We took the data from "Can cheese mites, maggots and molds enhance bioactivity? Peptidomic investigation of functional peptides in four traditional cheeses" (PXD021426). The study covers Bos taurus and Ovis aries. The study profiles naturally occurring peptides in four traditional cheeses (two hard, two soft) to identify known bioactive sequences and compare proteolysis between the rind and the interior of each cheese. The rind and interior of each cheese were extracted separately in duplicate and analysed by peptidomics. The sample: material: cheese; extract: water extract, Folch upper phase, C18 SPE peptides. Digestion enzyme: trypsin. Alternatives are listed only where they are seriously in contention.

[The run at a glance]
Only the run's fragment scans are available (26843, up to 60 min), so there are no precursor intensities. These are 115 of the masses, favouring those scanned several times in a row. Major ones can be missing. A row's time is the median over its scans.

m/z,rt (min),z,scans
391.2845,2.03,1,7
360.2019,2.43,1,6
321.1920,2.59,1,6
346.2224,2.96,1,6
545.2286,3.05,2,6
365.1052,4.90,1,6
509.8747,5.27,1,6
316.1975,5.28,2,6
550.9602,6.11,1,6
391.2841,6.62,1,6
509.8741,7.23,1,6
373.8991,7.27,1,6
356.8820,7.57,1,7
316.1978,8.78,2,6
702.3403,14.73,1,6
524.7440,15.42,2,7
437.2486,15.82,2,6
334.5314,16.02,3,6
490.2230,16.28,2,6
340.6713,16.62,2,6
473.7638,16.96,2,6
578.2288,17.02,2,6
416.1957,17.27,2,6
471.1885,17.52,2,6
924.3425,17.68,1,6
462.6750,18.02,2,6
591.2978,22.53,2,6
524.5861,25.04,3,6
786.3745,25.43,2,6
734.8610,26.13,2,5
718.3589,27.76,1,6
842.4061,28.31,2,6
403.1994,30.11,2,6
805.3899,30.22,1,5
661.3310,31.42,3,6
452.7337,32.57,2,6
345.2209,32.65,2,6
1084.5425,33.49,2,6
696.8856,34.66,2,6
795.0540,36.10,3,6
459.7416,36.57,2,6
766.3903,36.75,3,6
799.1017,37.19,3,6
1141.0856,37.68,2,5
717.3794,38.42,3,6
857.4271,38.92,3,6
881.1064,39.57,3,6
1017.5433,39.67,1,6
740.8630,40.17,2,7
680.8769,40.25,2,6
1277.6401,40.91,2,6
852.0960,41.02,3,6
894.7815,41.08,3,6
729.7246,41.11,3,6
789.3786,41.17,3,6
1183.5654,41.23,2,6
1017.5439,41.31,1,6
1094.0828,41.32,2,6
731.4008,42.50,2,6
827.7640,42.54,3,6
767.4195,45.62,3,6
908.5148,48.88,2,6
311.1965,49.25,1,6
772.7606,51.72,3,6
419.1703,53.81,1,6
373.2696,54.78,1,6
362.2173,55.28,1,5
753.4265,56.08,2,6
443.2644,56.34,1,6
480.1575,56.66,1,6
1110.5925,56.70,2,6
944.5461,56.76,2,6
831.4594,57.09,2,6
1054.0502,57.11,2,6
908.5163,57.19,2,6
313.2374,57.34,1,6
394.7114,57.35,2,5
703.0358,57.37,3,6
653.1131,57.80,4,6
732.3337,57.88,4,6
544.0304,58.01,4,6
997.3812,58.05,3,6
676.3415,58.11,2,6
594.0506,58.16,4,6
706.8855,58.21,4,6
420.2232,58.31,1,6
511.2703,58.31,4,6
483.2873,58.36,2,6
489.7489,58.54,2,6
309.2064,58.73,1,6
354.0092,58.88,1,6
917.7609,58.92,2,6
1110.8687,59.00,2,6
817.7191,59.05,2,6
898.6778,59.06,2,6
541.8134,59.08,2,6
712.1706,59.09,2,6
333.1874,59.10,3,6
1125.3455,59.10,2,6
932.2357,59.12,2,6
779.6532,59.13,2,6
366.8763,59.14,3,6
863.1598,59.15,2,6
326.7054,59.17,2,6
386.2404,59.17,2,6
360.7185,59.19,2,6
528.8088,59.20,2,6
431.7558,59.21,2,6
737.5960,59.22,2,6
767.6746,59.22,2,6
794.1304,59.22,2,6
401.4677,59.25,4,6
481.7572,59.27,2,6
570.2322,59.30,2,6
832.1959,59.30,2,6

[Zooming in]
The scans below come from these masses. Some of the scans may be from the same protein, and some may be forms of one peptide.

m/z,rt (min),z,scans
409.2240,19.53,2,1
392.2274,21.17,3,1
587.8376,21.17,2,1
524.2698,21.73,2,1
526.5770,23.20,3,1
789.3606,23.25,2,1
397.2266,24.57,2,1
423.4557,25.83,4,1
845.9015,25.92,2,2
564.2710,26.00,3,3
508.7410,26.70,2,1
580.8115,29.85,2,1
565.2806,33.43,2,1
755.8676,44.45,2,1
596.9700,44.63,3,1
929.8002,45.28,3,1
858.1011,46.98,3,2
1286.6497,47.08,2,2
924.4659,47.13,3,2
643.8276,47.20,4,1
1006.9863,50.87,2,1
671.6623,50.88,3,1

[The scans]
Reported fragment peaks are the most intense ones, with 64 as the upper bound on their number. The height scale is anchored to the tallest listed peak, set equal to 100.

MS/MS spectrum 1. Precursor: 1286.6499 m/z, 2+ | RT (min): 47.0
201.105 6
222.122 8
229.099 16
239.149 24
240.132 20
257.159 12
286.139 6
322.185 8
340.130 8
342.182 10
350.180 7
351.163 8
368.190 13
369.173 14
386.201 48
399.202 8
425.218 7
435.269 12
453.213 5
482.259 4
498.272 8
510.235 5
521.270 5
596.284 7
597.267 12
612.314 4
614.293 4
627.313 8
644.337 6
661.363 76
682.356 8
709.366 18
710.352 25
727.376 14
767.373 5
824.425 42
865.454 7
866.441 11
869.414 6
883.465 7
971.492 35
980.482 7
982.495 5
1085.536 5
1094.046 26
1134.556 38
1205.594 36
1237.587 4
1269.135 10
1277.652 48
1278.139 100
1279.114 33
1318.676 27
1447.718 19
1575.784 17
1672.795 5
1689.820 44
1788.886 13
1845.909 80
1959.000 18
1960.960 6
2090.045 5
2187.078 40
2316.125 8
Shortlist:
- QKEPMIGVNQELAYFYPELFR, very high
Peak labels: y2 (322.19) | y3 (435.27) | y5 (661.36) | y6 (824.43) | y7 (971.49) | y8 (1134.56) | y9 (1205.59) | y10 (1318.68) | y11 (1447.72) | y12 (1575.78) | y13 (1689.82) | y14 (1788.89) | y15 (1845.91) | y16 (1959.00) | y17 (2090.05) | y18 (2187.08) | y18²⁺ (1094.05) | y19 (2316.13) | b2 (257.16) | b3 (386.20) | b5 (614.29) | b6 (727.38) | b8 (883.47) | y5-NH3 (644.34) | y13-NH3 (1672.80) | y18-NH3²⁺ (1085.54) | b2-H2O (239.15) | b2-NH3 (240.13) | b3-H2O (368.19) | b3-NH3 (369.17) | b5-H2O (596.28) | b5-NH3 (597.27) | b6-H2O (709.37) | b6-NH3 (710.35) | b7-NH3 (767.37) | b8-H2O (865.45) | b8-NH3 (866.44) | b9-NH3 (980.48) | b11-NH3 (1237.59) | prec-NH3²⁺ (1278.14) | int(PM-CO) (201.11) | int(PM) (229.10) | int(PMI) (342.18) | int(PMIG) (399.20) | int(PMIGV) (498.27) | int(PMIGVN) (612.31)

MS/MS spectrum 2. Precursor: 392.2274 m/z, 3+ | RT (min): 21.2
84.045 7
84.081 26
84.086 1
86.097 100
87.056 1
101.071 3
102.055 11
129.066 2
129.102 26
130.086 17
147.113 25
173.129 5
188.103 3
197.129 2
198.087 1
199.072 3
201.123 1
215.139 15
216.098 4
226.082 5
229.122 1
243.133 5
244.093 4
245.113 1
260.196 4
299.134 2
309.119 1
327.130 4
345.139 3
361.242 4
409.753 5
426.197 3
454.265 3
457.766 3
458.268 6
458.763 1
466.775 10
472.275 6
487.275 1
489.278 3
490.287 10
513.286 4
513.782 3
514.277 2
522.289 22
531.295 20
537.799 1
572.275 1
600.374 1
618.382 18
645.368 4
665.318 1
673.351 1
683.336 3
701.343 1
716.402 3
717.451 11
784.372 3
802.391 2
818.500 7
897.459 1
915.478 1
Shortlist:
- LENTVKETIK, very high
Peak labels: y1 (147.11) | y2 (260.20) | y3 (361.24) | y4 (490.29) | y5 (618.38) | y6 (717.45) | y7 (818.50) | y7²⁺ (409.75) | y8²⁺ (466.78) | y9²⁺ (531.30) | b2 (243.13) | b8 (915.48) | y1-H2O (129.10) | y1-NH3 (130.09) | y4-H2O (472.28) | y5-H2O (600.37) | y8-H2O²⁺ (457.77) | y9-H2O²⁺ (522.29) | b8-H2O (897.46) | a2 (215.14) | int(TV-CO) (173.13) | int(NT-CO) (188.10) | int(NT-H2O) (198.09) | int(TV) (201.12) | int(NT) (216.10) | int(EN-H2O) (226.08) | int(EN) (244.09) | int(ENT-H2O) (327.13) | int(ENT) (345.14) | imm(E-H2O) (84.05) | imm(K-NH3) (84.08) | imm(L/I) (86.10) | imm(N) (87.06) | imm(E) (102.06)

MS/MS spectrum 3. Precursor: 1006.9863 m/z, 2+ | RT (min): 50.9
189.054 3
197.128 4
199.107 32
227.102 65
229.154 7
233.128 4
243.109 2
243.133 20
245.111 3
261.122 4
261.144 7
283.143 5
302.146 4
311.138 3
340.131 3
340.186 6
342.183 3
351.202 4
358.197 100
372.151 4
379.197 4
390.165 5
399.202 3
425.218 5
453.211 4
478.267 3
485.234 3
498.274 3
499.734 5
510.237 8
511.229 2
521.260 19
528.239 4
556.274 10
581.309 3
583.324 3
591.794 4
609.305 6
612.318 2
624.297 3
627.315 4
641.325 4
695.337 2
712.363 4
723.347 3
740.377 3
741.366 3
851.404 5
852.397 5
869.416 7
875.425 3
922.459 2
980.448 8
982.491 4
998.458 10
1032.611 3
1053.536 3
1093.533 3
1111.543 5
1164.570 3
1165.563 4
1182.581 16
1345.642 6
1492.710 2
Shortlist:
- EPMIGVNQELAYFYPEL, very high
Peak labels: y2 (261.14) | y3 (358.20) | y4 (521.26) | b2 (227.10) | b6 (627.32) | b8 (869.42) | b9 (998.46) | b10 (1111.54) | b11 (1182.58) | b12 (1345.64) | b13 (1492.71) | y2-H2O (243.13) | y3-H2O (340.19) | b3-H2O (340.13) | b4-H2O (453.21) | b5-H2O (510.24) | b6-H2O (609.31) | b7-H2O (723.35) | b8-H2O (851.40) | b8-NH3 (852.40) | b9-H2O (980.45) | b10-H2O (1093.53) | b11-H2O (1164.57) | b11-NH3 (1165.56) | a2 (199.11) | int(YP-CO) (233.13) | int(NQ) (243.11) | int(YP) (261.12) | int(YF-CO) (283.14) | int(YF) (311.14) | int(PMI) (342.18) | int(NQE) (372.15) | int(YPE) (390.17) | int(NQEL) (485.23) | int(PMIGV) (498.27) | int(PMIGVN) (612.32)

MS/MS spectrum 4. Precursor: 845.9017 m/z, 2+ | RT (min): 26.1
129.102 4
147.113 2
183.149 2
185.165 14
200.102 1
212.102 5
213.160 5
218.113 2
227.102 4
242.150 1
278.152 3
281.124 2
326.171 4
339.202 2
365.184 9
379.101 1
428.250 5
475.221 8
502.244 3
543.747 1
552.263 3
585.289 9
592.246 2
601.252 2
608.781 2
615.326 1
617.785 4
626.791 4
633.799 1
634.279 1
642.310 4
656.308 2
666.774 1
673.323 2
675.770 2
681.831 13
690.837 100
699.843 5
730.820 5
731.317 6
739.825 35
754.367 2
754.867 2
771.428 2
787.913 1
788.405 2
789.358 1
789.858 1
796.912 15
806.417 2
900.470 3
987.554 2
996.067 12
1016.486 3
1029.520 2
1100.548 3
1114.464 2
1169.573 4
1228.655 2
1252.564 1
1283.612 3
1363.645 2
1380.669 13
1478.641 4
Shortlist:
- IVPNS[Phospho]AEERLHSMK, very high
Peak labels: y1 (147.11) | y2 (278.15) | y3 (365.18) | y4 (502.24) | y5 (615.33) | y6 (771.43) | y7 (900.47) | y8 (1029.52) | y9 (1100.55) | y10²⁺ (634.28) | y12 (1478.64) | y12²⁺ (739.83) | y13²⁺ (789.36) | b2 (213.16) | y1-H2O (129.10) | y10-H3PO4 (1169.57) | y10-H3PO4²⁺ (585.29) | y11-H3PO4 (1283.61) | y11-H3PO4²⁺ (642.31) | y12-H3PO4 (1380.67) | y12-H3PO4²⁺ (690.84) | y12-H2O²⁺ (730.82) | y12-NH3²⁺ (731.32) | a2 (185.17) | prec-H3PO4²⁺ (796.91) | int(PN) (212.10) | int(PNS[Phospho]) (379.10) | y13²⁺ 13C (789.86)

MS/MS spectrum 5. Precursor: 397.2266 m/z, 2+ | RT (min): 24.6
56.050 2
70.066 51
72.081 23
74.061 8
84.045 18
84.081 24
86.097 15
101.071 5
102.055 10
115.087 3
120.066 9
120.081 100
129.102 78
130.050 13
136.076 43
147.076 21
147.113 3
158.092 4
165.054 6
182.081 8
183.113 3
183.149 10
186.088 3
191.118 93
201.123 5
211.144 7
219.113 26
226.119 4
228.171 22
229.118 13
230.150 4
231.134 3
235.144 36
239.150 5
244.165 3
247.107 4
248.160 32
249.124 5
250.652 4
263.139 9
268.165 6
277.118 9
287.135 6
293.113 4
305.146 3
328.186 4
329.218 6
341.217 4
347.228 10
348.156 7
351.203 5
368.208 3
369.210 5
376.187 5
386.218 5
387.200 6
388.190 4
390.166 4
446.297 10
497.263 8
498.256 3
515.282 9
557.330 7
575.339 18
Shortlist:
- AFEVVKT, very high
Peak labels: y1 (120.07) | y2 (248.16) | y3 (347.23) | y4 (446.30) | y5 (575.34) | b2 (219.11) | b3 (348.16) | y1-H2O (102.06) | y2-H2O (230.15) | y2-NH3 (231.13) | y3-H2O (329.22) | y5-H2O (557.33) | a2 (191.12) | int(EV-CO) (201.12) | int(VK) (228.17) | int(EV) (229.12) | int(FE-CO) (249.12) | int(FE) (277.12) | int(EVV) (328.19) | int(FEV) (376.19) | imm(V) (72.08) | imm(T) (74.06) | imm(E-H2O) (84.05) | imm(K-NH3) (84.08) | imm(F) (120.08)

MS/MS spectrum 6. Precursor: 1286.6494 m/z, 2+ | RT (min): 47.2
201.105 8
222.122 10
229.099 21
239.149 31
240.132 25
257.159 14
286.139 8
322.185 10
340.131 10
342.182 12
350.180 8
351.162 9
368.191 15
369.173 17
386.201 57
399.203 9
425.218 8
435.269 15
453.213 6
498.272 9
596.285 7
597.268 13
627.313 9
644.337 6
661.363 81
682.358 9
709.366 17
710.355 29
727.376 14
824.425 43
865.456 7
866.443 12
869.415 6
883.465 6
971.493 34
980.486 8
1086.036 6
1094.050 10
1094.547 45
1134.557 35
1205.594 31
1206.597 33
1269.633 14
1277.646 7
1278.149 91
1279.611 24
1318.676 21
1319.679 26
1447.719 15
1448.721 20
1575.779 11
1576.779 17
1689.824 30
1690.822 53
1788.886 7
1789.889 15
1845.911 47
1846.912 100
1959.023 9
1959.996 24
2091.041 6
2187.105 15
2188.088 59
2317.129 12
The same precursor as scan 1 and at about the same time. Shared peaks include that scan's y9, y10, y11, y12, y13, y14, y15 and y18²⁺.
Shortlist:
- QKEPMIGVNQELAYFYPELFR, very high
Peak labels: y2 (322.19) | y3 (435.27) | y5 (661.36) | y6 (824.43) | y7 (971.49) | y8 (1134.56) | y9 (1205.59) | y10 (1318.68) | y11 (1447.72) | y12 (1575.78) | y13 (1689.82) | y14 (1788.89) | y15 (1845.91) | y18²⁺ (1094.05) | b2 (257.16) | b3 (386.20) | b6 (727.38) | b8 (883.47) | y5-NH3 (644.34) | b2-H2O (239.15) | b2-NH3 (240.13) | b3-H2O (368.19) | b3-NH3 (369.17) | b5-H2O (596.29) | b5-NH3 (597.27) | b6-H2O (709.37) | b6-NH3 (710.36) | b8-H2O (865.46) | b8-NH3 (866.44) | b9-NH3 (980.49) | prec-H2O²⁺ (1277.65) | int(PM-CO) (201.11) | int(PM) (229.10) | int(PMI) (342.18) | int(PMIG) (399.20) | int(PMIGV) (498.27) | y9 13C (1206.60) | y10 13C (1319.68) | y11 13C (1448.72) | y12 13C (1576.78) | y13 13C (1690.82) | y14 13C (1789.89) | y15 13C (1846.91)

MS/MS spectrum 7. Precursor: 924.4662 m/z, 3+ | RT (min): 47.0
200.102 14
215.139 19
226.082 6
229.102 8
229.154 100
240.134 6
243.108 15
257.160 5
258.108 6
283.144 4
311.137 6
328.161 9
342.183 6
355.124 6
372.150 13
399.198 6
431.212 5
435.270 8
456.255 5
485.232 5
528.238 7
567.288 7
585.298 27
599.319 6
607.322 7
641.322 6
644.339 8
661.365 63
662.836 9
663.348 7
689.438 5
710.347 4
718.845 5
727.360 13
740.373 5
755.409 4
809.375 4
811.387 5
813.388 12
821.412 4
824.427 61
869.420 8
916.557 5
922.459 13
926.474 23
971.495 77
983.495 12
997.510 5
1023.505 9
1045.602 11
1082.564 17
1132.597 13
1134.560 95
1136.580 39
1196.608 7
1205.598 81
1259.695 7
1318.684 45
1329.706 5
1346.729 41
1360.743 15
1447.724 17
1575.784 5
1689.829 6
Against scan 1, the neutral mass is about 199.09 Da heavier. The peaks in common include that scan's y6, y7, y8, y9, y10, y11, y12 and y13. Moved by the same mass: that scan's b2 to 456.26 (b4 here), b3 to 585.30 (b5 here), b5 to 813.39 (b7 here), b6 to 926.47 (b8 here), b8 to 1082.56 (b10 here).
Shortlist:
- AQQKEPMIGVNQELAYFYPELFR, very high
Peak labels: y3 (435.27) | y5 (661.37) | y6 (824.43) | y7 (971.50) | y8 (1134.56) | y9 (1205.60) | y10 (1318.68) | y11 (1447.72) | y12 (1575.78) | y13 (1689.83) | b2 (200.10) | b3 (328.16) | b4 (456.26) | b5 (585.30) | b7 (813.39) | b8 (926.47) | b9 (983.50) | b10 (1082.56) | b11 (1196.61) | b12²⁺ (662.84) | b13²⁺ (727.36) | y5-NH3 (644.34) | b3-NH3 (311.14) | b5-H2O (567.29) | b13-NH3²⁺ (718.85) | int(PM) (229.10) | int(NQ) (243.11) | int(QK) (257.16) | int(QE) (258.11) | int(PMI) (342.18) | int(NQE) (372.15) | int(GVNQ) (399.20) | int(NQEL) (485.23)

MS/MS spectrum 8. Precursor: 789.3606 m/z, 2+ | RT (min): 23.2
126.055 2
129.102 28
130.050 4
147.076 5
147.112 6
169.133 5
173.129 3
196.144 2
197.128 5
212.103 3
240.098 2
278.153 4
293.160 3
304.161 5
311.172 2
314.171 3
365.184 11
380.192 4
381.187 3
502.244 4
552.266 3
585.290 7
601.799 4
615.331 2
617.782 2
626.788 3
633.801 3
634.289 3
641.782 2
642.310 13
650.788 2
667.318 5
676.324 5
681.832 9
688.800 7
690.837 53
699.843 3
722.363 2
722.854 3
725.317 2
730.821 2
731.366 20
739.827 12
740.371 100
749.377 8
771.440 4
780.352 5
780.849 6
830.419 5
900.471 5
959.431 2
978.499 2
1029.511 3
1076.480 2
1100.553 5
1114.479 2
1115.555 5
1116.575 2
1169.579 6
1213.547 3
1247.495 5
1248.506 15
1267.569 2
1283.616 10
Compared with scan 4, this peptide measures about 113.08 Da lighter. The peaks in common include that scan's y4, y5, y6, y7, y8, y9, y10²⁺ and y12²⁺.
Shortlist:
- VPNS[Phospho]AEERLHSMK, very high
Peak labels: y1 (147.11) | y2 (278.15) | y3 (365.18) | y4 (502.24) | y5 (615.33) | y6 (771.44) | y7 (900.47) | y8 (1029.51) | y9 (1100.55) | y10 (1267.57) | y10²⁺ (634.29) | y12²⁺ (739.83) | b2 (197.13) | b3 (311.17) | b9 (1076.48) | b10 (1213.55) | b11²⁺ (650.79) | y1-H2O (129.10) | y10-H3PO4 (1169.58) | y10-H3PO4²⁺ (585.29) | y11-H3PO4 (1283.62) | y11-H3PO4²⁺ (642.31) | y12-H3PO4²⁺ (690.84) | y12-H2O²⁺ (730.82) | b3-H2O (293.16) | b4-H3PO4 (380.19) | b9-H3PO4 (978.50) | b10-H3PO4 (1115.56) | b11-H3PO4²⁺ (601.80) | b11-H2O²⁺ (641.78) | b12-H3PO4²⁺ (667.32) | a2 (169.13) | prec-H3PO4²⁺ (740.37) | prec-H2O²⁺ (780.35) | prec-NH3²⁺ (780.85) | int(PN) (212.10)

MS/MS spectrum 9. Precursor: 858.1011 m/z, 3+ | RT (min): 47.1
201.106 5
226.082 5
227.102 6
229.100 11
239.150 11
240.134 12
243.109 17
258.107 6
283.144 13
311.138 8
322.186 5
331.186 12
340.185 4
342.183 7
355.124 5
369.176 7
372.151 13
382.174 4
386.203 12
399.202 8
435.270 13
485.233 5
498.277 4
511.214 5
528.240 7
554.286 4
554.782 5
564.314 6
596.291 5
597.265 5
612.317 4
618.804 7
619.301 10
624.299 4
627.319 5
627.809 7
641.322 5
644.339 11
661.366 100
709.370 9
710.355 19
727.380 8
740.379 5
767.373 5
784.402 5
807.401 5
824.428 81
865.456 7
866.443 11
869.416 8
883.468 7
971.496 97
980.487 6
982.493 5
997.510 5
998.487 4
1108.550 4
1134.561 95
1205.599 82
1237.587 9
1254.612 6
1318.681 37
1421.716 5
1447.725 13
Same neutral mass as scan 6, in a different charge state and at about the same time. Shared peaks include that scan's y3, y5, y6, y7, y8, y9, y10 and y11.
Shortlist:
- QKEPMIGVNQELAYFYPELFR, very high
Peak labels: y2 (322.19) | y3 (435.27) | y4 (564.31) | y5 (661.37) | y5²⁺ (331.19) | y6 (824.43) | y7 (971.50) | y8 (1134.56) | y9 (1205.60) | y10 (1318.68) | y11 (1447.73) | b3 (386.20) | b6 (727.38) | b7 (784.40) | b8 (883.47) | b9 (997.51) | b11 (1254.61) | b11²⁺ (627.81) | y5-NH3 (644.34) | y6-NH3 (807.40) | b2-H2O (239.15) | b2-NH3 (240.13) | b3-NH3 (369.18) | b5-H2O (596.29) | b5-NH3 (597.27) | b6-H2O (709.37) | b6-NH3 (710.36) | b7-NH3 (767.37) | b8-H2O (865.46) | b8-NH3 (866.44) | b9-NH3 (980.49) | b10-NH3 (1108.55) | b10-H2O²⁺ (554.29) | b11-NH3 (1237.59) | b11-H2O²⁺ (618.80) | b11-NH3²⁺ (619.30) | b13-NH3 (1421.72) | int(PM-CO) (201.11) | int(EP) (227.10) | int(PM) (229.10) | int(NQ) (243.11) | int(QE) (258.11) | int(YF-CO) (283.14) | int(YF) (311.14) | int(PEL) (340.19) | int(PMI) (342.18) | int(NQE) (372.15) | int(AYF) (382.17) | int(NQEL) (485.23) | int(PMIGV) (498.28) | int(PMIGVN) (612.32)

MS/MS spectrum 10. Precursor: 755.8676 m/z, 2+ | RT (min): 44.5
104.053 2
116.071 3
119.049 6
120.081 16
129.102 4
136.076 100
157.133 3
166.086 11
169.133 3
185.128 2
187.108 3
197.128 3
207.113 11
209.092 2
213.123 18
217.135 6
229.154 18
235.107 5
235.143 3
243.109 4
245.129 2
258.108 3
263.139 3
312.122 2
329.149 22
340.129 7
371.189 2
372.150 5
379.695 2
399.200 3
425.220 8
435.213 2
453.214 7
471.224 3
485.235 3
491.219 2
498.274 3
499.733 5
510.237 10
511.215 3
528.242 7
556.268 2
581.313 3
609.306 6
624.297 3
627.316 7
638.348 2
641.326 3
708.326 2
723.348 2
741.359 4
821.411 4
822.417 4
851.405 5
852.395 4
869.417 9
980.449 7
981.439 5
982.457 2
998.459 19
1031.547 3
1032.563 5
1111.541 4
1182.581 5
Against scan 3, this peptide measures about 502.24 Da lighter. Shared peaks include scan 3's b6, b8, b9, b10 and b11.
Shortlist:
- EPMIGVNQELAYF, very high
Peak labels: y1 (166.09) | y2 (329.15) | b4 (471.22) | b5 (528.24) | b6 (627.32) | b7 (741.36) | b8 (869.42) | b9 (998.46) | b10 (1111.54) | b11 (1182.58) | y5-H2O (624.30) | b2-H2O (209.09) | b3-H2O (340.13) | b4-H2O (453.21) | b5-H2O (510.24) | b6-H2O (609.31) | b7-H2O (723.35) | b8-H2O (851.41) | b8-NH3 (852.40) | b9-H2O (980.45) | b9-NH3 (981.44) | int(LA-CO) (157.13) | int(LA) (185.13) | int(AY-CO) (207.11) | int(MI-CO) (217.14) | int(AY) (235.11) | int(NQ) (243.11) | int(MI) (245.13) | int(QE) (258.11) | int(QEL) (371.19) | int(NQE) (372.15) | int(GVNQ) (399.20) | int(NQEL) (485.24) | int(PMIGV) (498.27) | imm(M) (104.05) | imm(F) (120.08) | imm(Y) (136.08)

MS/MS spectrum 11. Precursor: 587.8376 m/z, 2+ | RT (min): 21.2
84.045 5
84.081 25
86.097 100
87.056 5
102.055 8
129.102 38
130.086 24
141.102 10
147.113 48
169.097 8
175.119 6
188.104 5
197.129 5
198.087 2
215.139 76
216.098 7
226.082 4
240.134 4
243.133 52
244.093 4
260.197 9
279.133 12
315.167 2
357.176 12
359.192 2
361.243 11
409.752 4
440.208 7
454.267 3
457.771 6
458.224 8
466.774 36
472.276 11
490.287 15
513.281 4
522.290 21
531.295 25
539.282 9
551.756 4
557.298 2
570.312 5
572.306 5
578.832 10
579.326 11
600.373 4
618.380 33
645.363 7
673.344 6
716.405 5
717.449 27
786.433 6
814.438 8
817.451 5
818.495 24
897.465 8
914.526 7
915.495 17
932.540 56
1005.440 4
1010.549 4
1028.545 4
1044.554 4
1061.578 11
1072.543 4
Same neutral mass as scan 2, in a different charge state and at about the same time. Shared peaks include that scan's y3, y4, y5, y6, y7, y7²⁺, y8²⁺ and y9²⁺.
Shortlist:
- LENTVKETIK, very high
Peak labels: y1 (147.11) | y2 (260.20) | y3 (361.24) | y4 (490.29) | y5 (618.38) | y6 (717.45) | y7 (818.50) | y7²⁺ (409.75) | y8 (932.54) | y8²⁺ (466.77) | y9 (1061.58) | y9²⁺ (531.30) | b2 (243.13) | b3 (357.18) | b4 (458.22) | b5 (557.30) | b7 (814.44) | y1-H2O (129.10) | y1-NH3 (130.09) | y4-H2O (472.28) | y5-H2O (600.37) | y8-H2O (914.53) | y8-H2O²⁺ (457.77) | y9-NH3 (1044.55) | y9-H2O²⁺ (522.29) | b4-H2O (440.21) | b5-H2O (539.28) | b8-H2O (897.47) | b9-H2O (1010.55) | a2 (215.14) | a7 (786.43) | prec-H2O²⁺ (578.83) | prec-NH3²⁺ (579.33) | int(NT-CO) (188.10) | int(NT-H2O) (198.09) | int(NT) (216.10) | int(EN-H2O) (226.08) | int(EN) (244.09) | int(NTV) (315.17) | int(KET) (359.19) | imm(E-H2O) (84.05) | imm(K-NH3) (84.08) | imm(L/I) (86.10) | imm(N) (87.06) | imm(E) (102.06)

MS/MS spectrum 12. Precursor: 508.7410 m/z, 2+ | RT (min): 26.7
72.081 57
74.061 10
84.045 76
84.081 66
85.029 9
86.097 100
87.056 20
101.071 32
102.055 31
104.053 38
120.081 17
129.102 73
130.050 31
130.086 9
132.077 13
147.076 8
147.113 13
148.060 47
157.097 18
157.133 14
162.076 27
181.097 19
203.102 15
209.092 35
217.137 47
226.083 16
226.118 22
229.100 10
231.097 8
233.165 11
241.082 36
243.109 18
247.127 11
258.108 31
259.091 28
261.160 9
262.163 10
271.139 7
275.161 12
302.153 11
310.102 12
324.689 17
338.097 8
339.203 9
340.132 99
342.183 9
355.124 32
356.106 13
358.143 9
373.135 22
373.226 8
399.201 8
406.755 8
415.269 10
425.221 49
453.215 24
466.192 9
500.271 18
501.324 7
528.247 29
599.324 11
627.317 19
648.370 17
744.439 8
Shortlist:
- EPMIGVNQE, very high
Peak labels: y1 (148.06) | b3 (358.14) | b5 (528.25) | b6 (627.32) | y1-H2O (130.05) | y2-H2O (258.11) | y2-NH3 (259.09) | y3-NH3 (373.14) | b2-H2O (209.09) | b3-H2O (340.13) | b4-H2O (453.22) | a1 (102.06) | a6 (599.32) | int(GVN) (271.14) | int(MIG) (302.15) | int(PMI) (342.18) | int(GVNQ) (399.20) | imm(V) (72.08) | imm(E-H2O) (84.05) | imm(L/I) (86.10) | imm(N) (87.06) | imm(Q) (101.07) | imm(M) (104.05)

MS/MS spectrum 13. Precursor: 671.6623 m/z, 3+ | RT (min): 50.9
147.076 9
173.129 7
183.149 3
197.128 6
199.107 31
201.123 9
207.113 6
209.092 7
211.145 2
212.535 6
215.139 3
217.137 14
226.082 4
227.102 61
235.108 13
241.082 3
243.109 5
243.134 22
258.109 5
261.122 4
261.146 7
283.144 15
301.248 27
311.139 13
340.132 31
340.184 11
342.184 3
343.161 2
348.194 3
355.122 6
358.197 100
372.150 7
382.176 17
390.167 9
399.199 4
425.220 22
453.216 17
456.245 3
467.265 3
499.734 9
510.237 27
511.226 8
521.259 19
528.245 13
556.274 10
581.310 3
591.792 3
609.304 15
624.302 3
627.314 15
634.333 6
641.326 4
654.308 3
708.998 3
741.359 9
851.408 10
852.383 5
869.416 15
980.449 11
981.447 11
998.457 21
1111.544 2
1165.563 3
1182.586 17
Same neutral mass as scan 3, in a different charge state and at about the same time. Shared peaks include that scan's b6, b8, b9, b10, b11, y2, y3 and y4.
Shortlist:
- EPMIGVNQELAYFYPEL, very high
Peak labels: y2 (261.15) | y3 (358.20) | y4 (521.26) | b2 (227.10) | b5 (528.25) | b6 (627.31) | b7 (741.36) | b8 (869.42) | b9 (998.46) | b10 (1111.54) | b11 (1182.59) | y2-H2O (243.13) | y3-H2O (340.18) | b2-H2O (209.09) | b3-H2O (340.13) | b4-H2O (453.22) | b5-H2O (510.24) | b6-H2O (609.30) | b8-H2O (851.41) | b8-NH3 (852.38) | b9-H2O (980.45) | b11-NH3 (1165.56) | a2 (199.11) | int(AY-CO) (207.11) | int(AY) (235.11) | int(NQ) (243.11) | int(QE) (258.11) | int(YP) (261.12) | int(YF-CO) (283.14) | int(YF) (311.14) | int(PMI) (342.18) | int(LAY) (348.19) | int(NQE) (372.15) | int(AYF) (382.18) | int(YPE) (390.17) | int(GVNQ) (399.20) | b9-H2O 13C (981.45)

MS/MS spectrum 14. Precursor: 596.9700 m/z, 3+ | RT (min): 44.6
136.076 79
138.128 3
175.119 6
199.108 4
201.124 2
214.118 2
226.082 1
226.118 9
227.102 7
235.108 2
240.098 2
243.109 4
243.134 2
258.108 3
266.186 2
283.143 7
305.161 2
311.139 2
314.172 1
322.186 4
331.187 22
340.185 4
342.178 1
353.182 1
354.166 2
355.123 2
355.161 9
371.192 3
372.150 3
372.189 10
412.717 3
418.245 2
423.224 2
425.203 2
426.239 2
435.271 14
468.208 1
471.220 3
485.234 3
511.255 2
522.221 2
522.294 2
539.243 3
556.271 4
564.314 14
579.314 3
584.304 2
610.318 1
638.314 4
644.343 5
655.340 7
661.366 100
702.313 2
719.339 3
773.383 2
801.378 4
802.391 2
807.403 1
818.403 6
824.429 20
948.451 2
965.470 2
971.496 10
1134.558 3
Relative to scan 9, this peptide measures about 783.39 Da lighter. The peaks in common include that scan's y2, y3, y4, y5, y5²⁺, y6, y7 and y8. Moved by the same mass: that scan's b9 to 214.12 (b2 here), b11 to 471.22 (b4 here).
Shortlist:
- VNQELAYFYPELFR, very high
Peak labels: y1 (175.12) | y2 (322.19) | y3 (435.27) | y4 (564.31) | y5 (661.37) | y5²⁺ (331.19) | y6 (824.43) | y6²⁺ (412.72) | y7 (971.50) | y8 (1134.56) | b2 (214.12) | b3 (342.18) | b4 (471.22) | b5 (584.30) | b6 (655.34) | b7 (818.40) | b8 (965.47) | y2-NH3 (305.16) | y3-NH3 (418.25) | y5-NH3 (644.34) | y6-NH3 (807.40) | b6-NH3 (638.31) | b7-NH3 (801.38) | b8-NH3 (948.45) | int(PE-CO) (199.11) | int(PE) (227.10) | int(AY) (235.11) | int(QE-H2O) (240.10) | int(NQ) (243.11) | int(EL) (243.13) | int(QE) (258.11) | int(YF-CO) (283.14) | int(YF) (311.14) | int(ELA) (314.17) | int(PEL) (340.19) | int(QEL-H2O) (353.18) | int(QEL) (371.19) | int(NQE) (372.15) | int(NQEL) (485.23) | imm(Y) (136.08)

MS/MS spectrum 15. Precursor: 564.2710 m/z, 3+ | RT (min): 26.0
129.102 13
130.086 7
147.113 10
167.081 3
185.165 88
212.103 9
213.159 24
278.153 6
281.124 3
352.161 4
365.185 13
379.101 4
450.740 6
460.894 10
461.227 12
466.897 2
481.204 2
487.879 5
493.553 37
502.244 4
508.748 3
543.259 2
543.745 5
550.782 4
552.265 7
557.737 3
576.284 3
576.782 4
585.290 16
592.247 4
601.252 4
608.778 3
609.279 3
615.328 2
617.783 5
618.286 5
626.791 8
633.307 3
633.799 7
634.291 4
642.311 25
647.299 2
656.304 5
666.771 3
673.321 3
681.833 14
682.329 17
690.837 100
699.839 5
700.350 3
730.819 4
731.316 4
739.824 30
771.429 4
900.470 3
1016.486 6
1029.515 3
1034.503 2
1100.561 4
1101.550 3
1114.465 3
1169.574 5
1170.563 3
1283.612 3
The same neutral mass as scan 4, at another charge and at about the same time. Recurring here: that scan's y3, y4, y5, y6, y7, y8, y9 and y12²⁺.
Shortlist:
- IVPNS[Phospho]AEERLHSMK, very high
Peak labels: y1 (147.11) | y2 (278.15) | y3 (365.19) | y4 (502.24) | y5 (615.33) | y6 (771.43) | y7 (900.47) | y7²⁺ (450.74) | y8 (1029.52) | y9 (1100.56) | y9²⁺ (550.78) | y12²⁺ (739.82) | y12³⁺ (493.55) | b2 (213.16) | y1-H2O (129.10) | y1-NH3 (130.09) | y10-H3PO4 (1169.57) | y10-H3PO4²⁺ (585.29) | y11-H3PO4 (1283.61) | y11-H3PO4²⁺ (642.31) | y12-H3PO4²⁺ (690.84) | y12-H2O²⁺ (730.82) | y12-NH3²⁺ (731.32) | a2 (185.17) | int(PN) (212.10) | int(PNS[Phospho]) (379.10)

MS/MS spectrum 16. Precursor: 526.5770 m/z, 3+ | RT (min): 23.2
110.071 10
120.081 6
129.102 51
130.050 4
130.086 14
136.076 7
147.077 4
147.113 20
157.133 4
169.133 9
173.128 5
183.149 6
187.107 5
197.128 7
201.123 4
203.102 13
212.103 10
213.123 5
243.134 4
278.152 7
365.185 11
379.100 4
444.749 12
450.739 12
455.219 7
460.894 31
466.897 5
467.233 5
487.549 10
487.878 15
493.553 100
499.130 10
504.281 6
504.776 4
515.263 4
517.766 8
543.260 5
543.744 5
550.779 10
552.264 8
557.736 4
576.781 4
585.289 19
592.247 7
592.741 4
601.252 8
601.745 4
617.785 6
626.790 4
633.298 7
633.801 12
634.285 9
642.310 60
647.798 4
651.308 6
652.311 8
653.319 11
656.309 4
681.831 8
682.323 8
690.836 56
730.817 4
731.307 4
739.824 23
The same neutral mass as scan 8, in a different charge state and at about the same time. The peaks in common include scan 8's b2, y1, y2, y3 and y12²⁺.
Shortlist:
- VPNS[Phospho]AEERLHSMK, very high
Peak labels: y1 (147.11) | y2 (278.15) | y3 (365.19) | y7²⁺ (450.74) | y8²⁺ (515.26) | y9²⁺ (550.78) | y12²⁺ (739.82) | y12³⁺ (493.55) | b2 (197.13) | y1-H2O (129.10) | y1-NH3 (130.09) | y10-H3PO4²⁺ (585.29) | y11-H3PO4²⁺ (642.31) | y12-H3PO4²⁺ (690.84) | y12-H2O²⁺ (730.82) | y12-NH3²⁺ (731.31) | a2 (169.13) | int(PNS[Phospho]) (379.10) | imm(H) (110.07)

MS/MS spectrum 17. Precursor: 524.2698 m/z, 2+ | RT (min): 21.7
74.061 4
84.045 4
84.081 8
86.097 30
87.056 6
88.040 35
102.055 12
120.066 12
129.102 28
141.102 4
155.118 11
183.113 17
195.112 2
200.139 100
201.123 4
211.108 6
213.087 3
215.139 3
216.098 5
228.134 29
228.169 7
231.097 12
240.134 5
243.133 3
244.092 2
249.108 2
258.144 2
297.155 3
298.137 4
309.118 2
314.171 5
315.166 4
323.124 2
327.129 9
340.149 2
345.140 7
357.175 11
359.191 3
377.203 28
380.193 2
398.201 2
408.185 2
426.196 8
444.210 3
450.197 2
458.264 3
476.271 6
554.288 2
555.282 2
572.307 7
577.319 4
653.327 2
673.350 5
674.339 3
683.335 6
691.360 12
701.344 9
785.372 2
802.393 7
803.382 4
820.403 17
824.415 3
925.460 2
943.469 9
Shortlist:
- NLENTVKET, very high
Peak labels: y1 (120.07) | y2 (249.11) | y3 (377.20) | y4 (476.27) | y5 (577.32) | y6 (691.36) | y7 (820.40) | b2 (228.13) | b3 (357.18) | y1-H2O (102.06) | y2-H2O (231.10) | y3-H2O (359.19) | y4-H2O (458.26) | y6-H2O (673.35) | y6-NH3 (674.34) | y7-H2O (802.39) | y7-NH3 (803.38) | b2-NH3 (211.11) | b3-NH3 (340.15) | b6-H2O (653.33) | a1 (87.06) | a2 (200.14) | int(TV-H2O) (183.11) | int(TV) (201.12) | int(LE-CO) (215.14) | int(NT) (216.10) | int(VK) (228.17) | int(KE-H2O) (240.13) | int(LE) (243.13) | int(EN) (244.09) | int(KE) (258.14) | int(NTV-H2O) (297.16) | int(NTV) (315.17) | int(ENT-H2O) (327.13) | int(ENT) (345.14) | int(ENTV) (444.21) | imm(T) (74.06) | imm(E-H2O) (84.05) | imm(K-NH3) (84.08) | imm(L/I) (86.10)

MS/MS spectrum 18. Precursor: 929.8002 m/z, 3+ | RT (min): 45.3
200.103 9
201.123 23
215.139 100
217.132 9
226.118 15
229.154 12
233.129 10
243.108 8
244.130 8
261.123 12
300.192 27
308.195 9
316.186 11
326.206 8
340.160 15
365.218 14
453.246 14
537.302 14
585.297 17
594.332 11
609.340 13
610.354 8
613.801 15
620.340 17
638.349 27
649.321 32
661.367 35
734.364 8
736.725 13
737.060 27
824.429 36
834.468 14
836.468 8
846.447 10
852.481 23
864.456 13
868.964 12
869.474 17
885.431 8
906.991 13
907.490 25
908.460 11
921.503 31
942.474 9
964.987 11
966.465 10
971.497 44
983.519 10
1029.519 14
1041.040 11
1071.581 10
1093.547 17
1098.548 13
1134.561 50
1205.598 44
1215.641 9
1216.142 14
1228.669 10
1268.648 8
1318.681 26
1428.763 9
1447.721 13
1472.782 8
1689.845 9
Relative to scan 7, this peptide measures about 16.00 Da heavier. The peaks in common include scan 7's b5, y5, y6, y7, y8, y9, y10 and y11. Shifted by that mass: scan 7's b8 to 942.47.
Shortlist:
- AQQKEPM[Oxidation]IGVNQELAYFYPELFR, very high
Peak labels: y5 (661.37) | y6 (824.43) | y7 (971.50) | y8 (1134.56) | y9 (1205.60) | y10 (1318.68) | y11 (1447.72) | b2 (200.10) | b5 (585.30) | b8 (942.47) | prec-CH4SO³⁺ (908.46)

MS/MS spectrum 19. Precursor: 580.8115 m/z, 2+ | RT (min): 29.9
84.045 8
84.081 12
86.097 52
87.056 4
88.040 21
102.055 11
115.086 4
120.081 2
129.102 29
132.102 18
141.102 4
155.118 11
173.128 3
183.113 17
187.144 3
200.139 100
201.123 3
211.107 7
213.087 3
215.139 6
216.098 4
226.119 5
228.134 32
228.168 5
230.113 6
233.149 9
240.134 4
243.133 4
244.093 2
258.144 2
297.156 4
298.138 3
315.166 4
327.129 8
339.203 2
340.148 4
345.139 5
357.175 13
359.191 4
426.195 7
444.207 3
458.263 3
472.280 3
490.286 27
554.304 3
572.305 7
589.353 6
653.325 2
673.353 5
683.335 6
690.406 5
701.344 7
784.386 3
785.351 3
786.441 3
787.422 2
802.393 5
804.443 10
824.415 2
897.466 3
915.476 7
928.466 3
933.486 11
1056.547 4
Against scan 17, this peptide measures about 113.08 Da heavier. Recurring here: that scan's b2 and b3. Shifted by that mass: scan 17's y1 to 233.15 (y2 here), y3 to 490.29 (y4 here), y4 to 589.35 (y5 here), y5 to 690.41 (y6 here), y6 to 804.44 (y7 here).
Shortlist:
- NLENTVKETI, very high
Peak labels: y1 (132.10) | y2 (233.15) | y4 (490.29) | y5 (589.35) | y6 (690.41) | y7 (804.44) | y8 (933.49) | b2 (228.13) | b3 (357.18) | b8 (928.47) | y2-H2O (215.14) | y4-H2O (472.28) | y7-H2O (786.44) | y7-NH3 (787.42) | y8-H2O (915.48) | b2-NH3 (211.11) | b3-NH3 (340.15) | b6-H2O (653.33) | a1 (87.06) | a2 (200.14) | prec-NH3²⁺ (572.31) | int(TV-CO) (173.13) | int(TV-H2O) (183.11) | int(TV) (201.12) | int(NT) (216.10) | int(KE-H2O) (240.13) | int(LE) (243.13) | int(EN) (244.09) | int(KE) (258.14) | int(NTV-H2O) (297.16) | int(NTV) (315.17) | int(ENT-H2O) (327.13) | int(ENT) (345.14) | int(KET) (359.19) | int(ENTV) (444.21) | int(TVKE) (458.26) | imm(E-H2O) (84.05) | imm(K-NH3) (84.08) | imm(L/I) (86.10) | imm(E) (102.06)

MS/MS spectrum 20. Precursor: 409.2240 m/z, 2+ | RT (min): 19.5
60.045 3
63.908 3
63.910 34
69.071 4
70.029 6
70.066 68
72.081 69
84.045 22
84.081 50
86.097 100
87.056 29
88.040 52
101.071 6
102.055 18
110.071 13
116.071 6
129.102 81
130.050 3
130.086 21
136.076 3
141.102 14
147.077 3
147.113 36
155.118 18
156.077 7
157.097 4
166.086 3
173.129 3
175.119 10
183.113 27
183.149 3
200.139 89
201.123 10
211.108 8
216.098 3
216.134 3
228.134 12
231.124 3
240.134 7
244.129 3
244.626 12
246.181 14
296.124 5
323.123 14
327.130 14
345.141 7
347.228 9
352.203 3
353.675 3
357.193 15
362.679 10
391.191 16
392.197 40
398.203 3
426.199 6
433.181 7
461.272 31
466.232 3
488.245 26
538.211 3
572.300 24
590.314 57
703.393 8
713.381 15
Compared with scan 17, the neutral mass is about 230.09 Da lighter. Shared peaks include scan 17's b2. Moved by the same mass: that scan's y3 to 147.11 (y1 here), y4 to 246.18 (y2 here), y5 to 347.23 (y3 here), y6 to 461.27 (y4 here), y7 to 590.31 (y5 here).
Shortlist:
- NLENTVK, very high
Peak labels: y1 (147.11) | y2 (246.18) | y3 (347.23) | y4 (461.27) | y5 (590.31) | y6 (703.39) | y6²⁺ (352.20) | b2 (228.13) | y1-H2O (129.10) | y1-NH3 (130.09) | y5-H2O (572.30) | b2-NH3 (211.11) | a1 (87.06) | a2 (200.14) | int(TV-CO) (173.13) | int(TV-H2O) (183.11) | int(TV) (201.12) | int(NT) (216.10) | int(ENT-H2O) (327.13) | int(ENT) (345.14) | imm(V) (72.08) | imm(E-H2O) (84.05) | imm(K-NH3) (84.08) | imm(L/I) (86.10) | imm(E) (102.06)

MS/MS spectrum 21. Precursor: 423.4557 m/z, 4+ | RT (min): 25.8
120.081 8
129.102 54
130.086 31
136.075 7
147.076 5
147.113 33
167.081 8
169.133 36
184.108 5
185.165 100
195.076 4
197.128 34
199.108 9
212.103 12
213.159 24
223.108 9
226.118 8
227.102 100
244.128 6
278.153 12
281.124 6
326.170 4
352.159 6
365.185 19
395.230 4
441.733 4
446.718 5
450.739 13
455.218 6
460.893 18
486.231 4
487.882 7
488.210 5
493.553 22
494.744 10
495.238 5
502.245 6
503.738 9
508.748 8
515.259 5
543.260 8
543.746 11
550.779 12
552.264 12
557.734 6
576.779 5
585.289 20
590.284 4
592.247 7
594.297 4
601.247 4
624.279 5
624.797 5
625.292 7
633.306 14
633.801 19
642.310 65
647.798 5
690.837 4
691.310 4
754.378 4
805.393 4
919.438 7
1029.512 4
The same neutral mass as scan 15, in a different charge state and at about the same time. Shared peaks include that scan's y1, y2, y3, y4, y7²⁺, y8, y9²⁺ and y12³⁺.
Shortlist:
- IVPNS[Phospho]AEERLHSMK, very high
Peak labels: y1 (147.11) | y2 (278.15) | y3 (365.19) | y4 (502.25) | y7²⁺ (450.74) | y8 (1029.51) | y8²⁺ (515.26) | y9²⁺ (550.78) | y12³⁺ (493.55) | b2 (213.16) | y1-H2O (129.10) | y1-NH3 (130.09) | y7-H2O²⁺ (441.73) | y10-H3PO4²⁺ (585.29) | y11-H3PO4²⁺ (642.31) | y12-H3PO4²⁺ (690.84) | a2 (185.17) | int(VP-CO) (169.13) | int(PN-CO) (184.11) | int(VP) (197.13) | int(PN) (212.10) | int(AEER) (486.23)

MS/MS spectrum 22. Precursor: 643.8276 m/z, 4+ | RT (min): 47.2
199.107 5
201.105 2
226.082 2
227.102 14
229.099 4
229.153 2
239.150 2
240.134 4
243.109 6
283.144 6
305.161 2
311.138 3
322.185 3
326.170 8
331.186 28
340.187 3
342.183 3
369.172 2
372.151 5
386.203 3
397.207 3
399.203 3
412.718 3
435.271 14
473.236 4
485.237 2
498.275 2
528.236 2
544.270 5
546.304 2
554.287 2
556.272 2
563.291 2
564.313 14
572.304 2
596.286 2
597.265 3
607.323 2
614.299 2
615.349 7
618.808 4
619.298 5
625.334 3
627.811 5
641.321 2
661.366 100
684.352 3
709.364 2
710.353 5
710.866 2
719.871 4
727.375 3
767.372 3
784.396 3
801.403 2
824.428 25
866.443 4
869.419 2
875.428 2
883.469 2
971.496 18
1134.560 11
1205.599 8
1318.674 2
The same neutral mass as scan 9, in a different charge state and at about the same time. Recurring here: scan 9's y4, y5, y5²⁺, y6, y7, y8, y9 and y10.
Shortlist:
- QKEPMIGVNQELAYFYPELFR, very high
Peak labels: y2 (322.19) | y3 (435.27) | y4 (564.31) | y5 (661.37) | y5²⁺ (331.19) | y6 (824.43) | y6²⁺ (412.72) | y7 (971.50) | y8 (1134.56) | y9 (1205.60) | y10 (1318.67) | b3 (386.20) | b5 (614.30) | b6 (727.38) | b7 (784.40) | b8 (883.47) | b10²⁺ (563.29) | b11²⁺ (627.81) | b12²⁺ (684.35) | b13²⁺ (719.87) | b14²⁺ (801.40) | y2-NH3 (305.16) | y4-H2O (546.30) | b2-H2O (239.15) | b2-NH3 (240.13) | b3-NH3 (369.17) | b5-H2O (596.29) | b5-NH3 (597.27) | b6-H2O (709.36) | b6-NH3 (710.35) | b7-NH3 (767.37) | b8-NH3 (866.44) | b10-H2O²⁺ (554.29) | b11-H2O²⁺ (618.81) | b11-NH3²⁺ (619.30) | b13-H2O²⁺ (710.87) | int(EP-CO) (199.11) | int(PM-CO) (201.11) | int(EP) (227.10) | int(PM) (229.10) | int(NQ) (243.11) | int(YF-CO) (283.14) | int(YF) (311.14) | int(PEL) (340.19) | int(PMI) (342.18) | int(NQE) (372.15) | int(PMIG) (399.20) | int(NQEL) (485.24) | int(PMIGV) (498.28)

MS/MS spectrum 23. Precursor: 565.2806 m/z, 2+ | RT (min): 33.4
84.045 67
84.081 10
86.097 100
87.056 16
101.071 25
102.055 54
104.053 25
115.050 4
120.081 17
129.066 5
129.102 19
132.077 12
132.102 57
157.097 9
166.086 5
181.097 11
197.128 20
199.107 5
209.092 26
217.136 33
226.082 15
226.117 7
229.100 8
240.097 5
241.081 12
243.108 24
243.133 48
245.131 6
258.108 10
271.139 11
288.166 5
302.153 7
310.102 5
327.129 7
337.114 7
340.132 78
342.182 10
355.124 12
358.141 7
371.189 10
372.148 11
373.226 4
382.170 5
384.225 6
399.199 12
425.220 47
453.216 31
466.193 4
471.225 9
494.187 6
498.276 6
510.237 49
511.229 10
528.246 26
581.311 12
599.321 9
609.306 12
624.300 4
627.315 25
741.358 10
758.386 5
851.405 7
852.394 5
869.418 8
Relative to scan 12, the neutral mass is about 113.08 Da heavier. Shared peaks include scan 12's b3, b5 and b6.
Shortlist:
- EPMIGVNQEL, very high
Peak labels: y1 (132.10) | b3 (358.14) | b4 (471.23) | b5 (528.25) | b6 (627.32) | b7 (741.36) | b8 (869.42) | y2-H2O (243.13) | y3-H2O (371.19) | b2-H2O (209.09) | b3-H2O (340.13) | b4-H2O (453.22) | b5-H2O (510.24) | b6-H2O (609.31) | b8-H2O (851.41) | b8-NH3 (852.39) | a1 (102.06) | a2 (199.11) | a6 (599.32) | int(GV-CO) (129.10) | int(GV) (157.10) | int(MI-CO) (217.14) | int(PM) (229.10) | int(QE-H2O) (240.10) | int(NQ) (243.11) | int(MI) (245.13) | int(QE) (258.11) | int(GVN) (271.14) | int(MIG) (302.15) | int(PMI) (342.18) | int(NQE) (372.15) | int(IGVN) (384.23) | int(GVNQ) (399.20) | int(PMIGV) (498.28) | imm(E-H2O) (84.05) | imm(L/I) (86.10) | imm(N) (87.06) | imm(Q) (101.07) | imm(M) (104.05)

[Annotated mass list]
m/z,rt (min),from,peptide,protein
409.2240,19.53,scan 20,NLENTVK,GLYCAM1
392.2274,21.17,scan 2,LENTVKETIK,GLYCAM1
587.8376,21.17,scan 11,LENTVKETIK,GLYCAM1
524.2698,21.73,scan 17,NLENTVKET,GLYCAM1
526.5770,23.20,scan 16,VPNS[Phospho]AEERLHSMK,CSN1S1
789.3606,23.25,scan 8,VPNS[Phospho]AEERLHSMK,CSN1S1
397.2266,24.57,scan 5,AFEVVKT,GLYCAM1
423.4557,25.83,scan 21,IVPNS[Phospho]AEERLHSMK,CSN1S1
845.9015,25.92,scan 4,IVPNS[Phospho]AEERLHSMK,CSN1S1
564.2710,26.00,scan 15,IVPNS[Phospho]AEERLHSMK,CSN1S1
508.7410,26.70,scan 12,EPMIGVNQE,CSN1S1
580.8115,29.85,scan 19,NLENTVKETI,GLYCAM1
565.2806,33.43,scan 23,EPMIGVNQEL,CSN1S1
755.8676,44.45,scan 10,EPMIGVNQELAYF,CSN1S1
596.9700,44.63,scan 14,VNQELAYFYPELFR,CSN1S1
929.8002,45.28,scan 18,AQQKEPM[Oxidation]IGVNQELAYFYPELFR,CSN1S1
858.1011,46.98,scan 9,QKEPMIGVNQELAYFYPELFR,CSN1S1
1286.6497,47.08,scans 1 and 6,QKEPMIGVNQELAYFYPELFR,CSN1S1
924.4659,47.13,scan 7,AQQKEPMIGVNQELAYFYPELFR,CSN1S1
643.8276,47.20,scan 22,QKEPMIGVNQELAYFYPELFR,CSN1S1
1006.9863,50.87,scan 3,EPMIGVNQELAYFYPEL,CSN1S1
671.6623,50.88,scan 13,EPMIGVNQELAYFYPEL,CSN1S1

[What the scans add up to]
- Scans 1, 3, 4, 6, 7, 8, 9, 10, 12, 13, 14, 15, 16, 18, 21, 22 and 23: 9 peptides of Alpha-S1-casein (CSN1S1, P02662). These scans cover residues 126-139 and 144-166 of its 214 residues.
- Scans 2, 5, 11, 17, 19 and 20: 5 peptides of Glycosylation-dependent cell adhesion molecule 1 (GLYCAM1, P80195). These scans cover residues 128-138 and 147-153 of its 153 residues.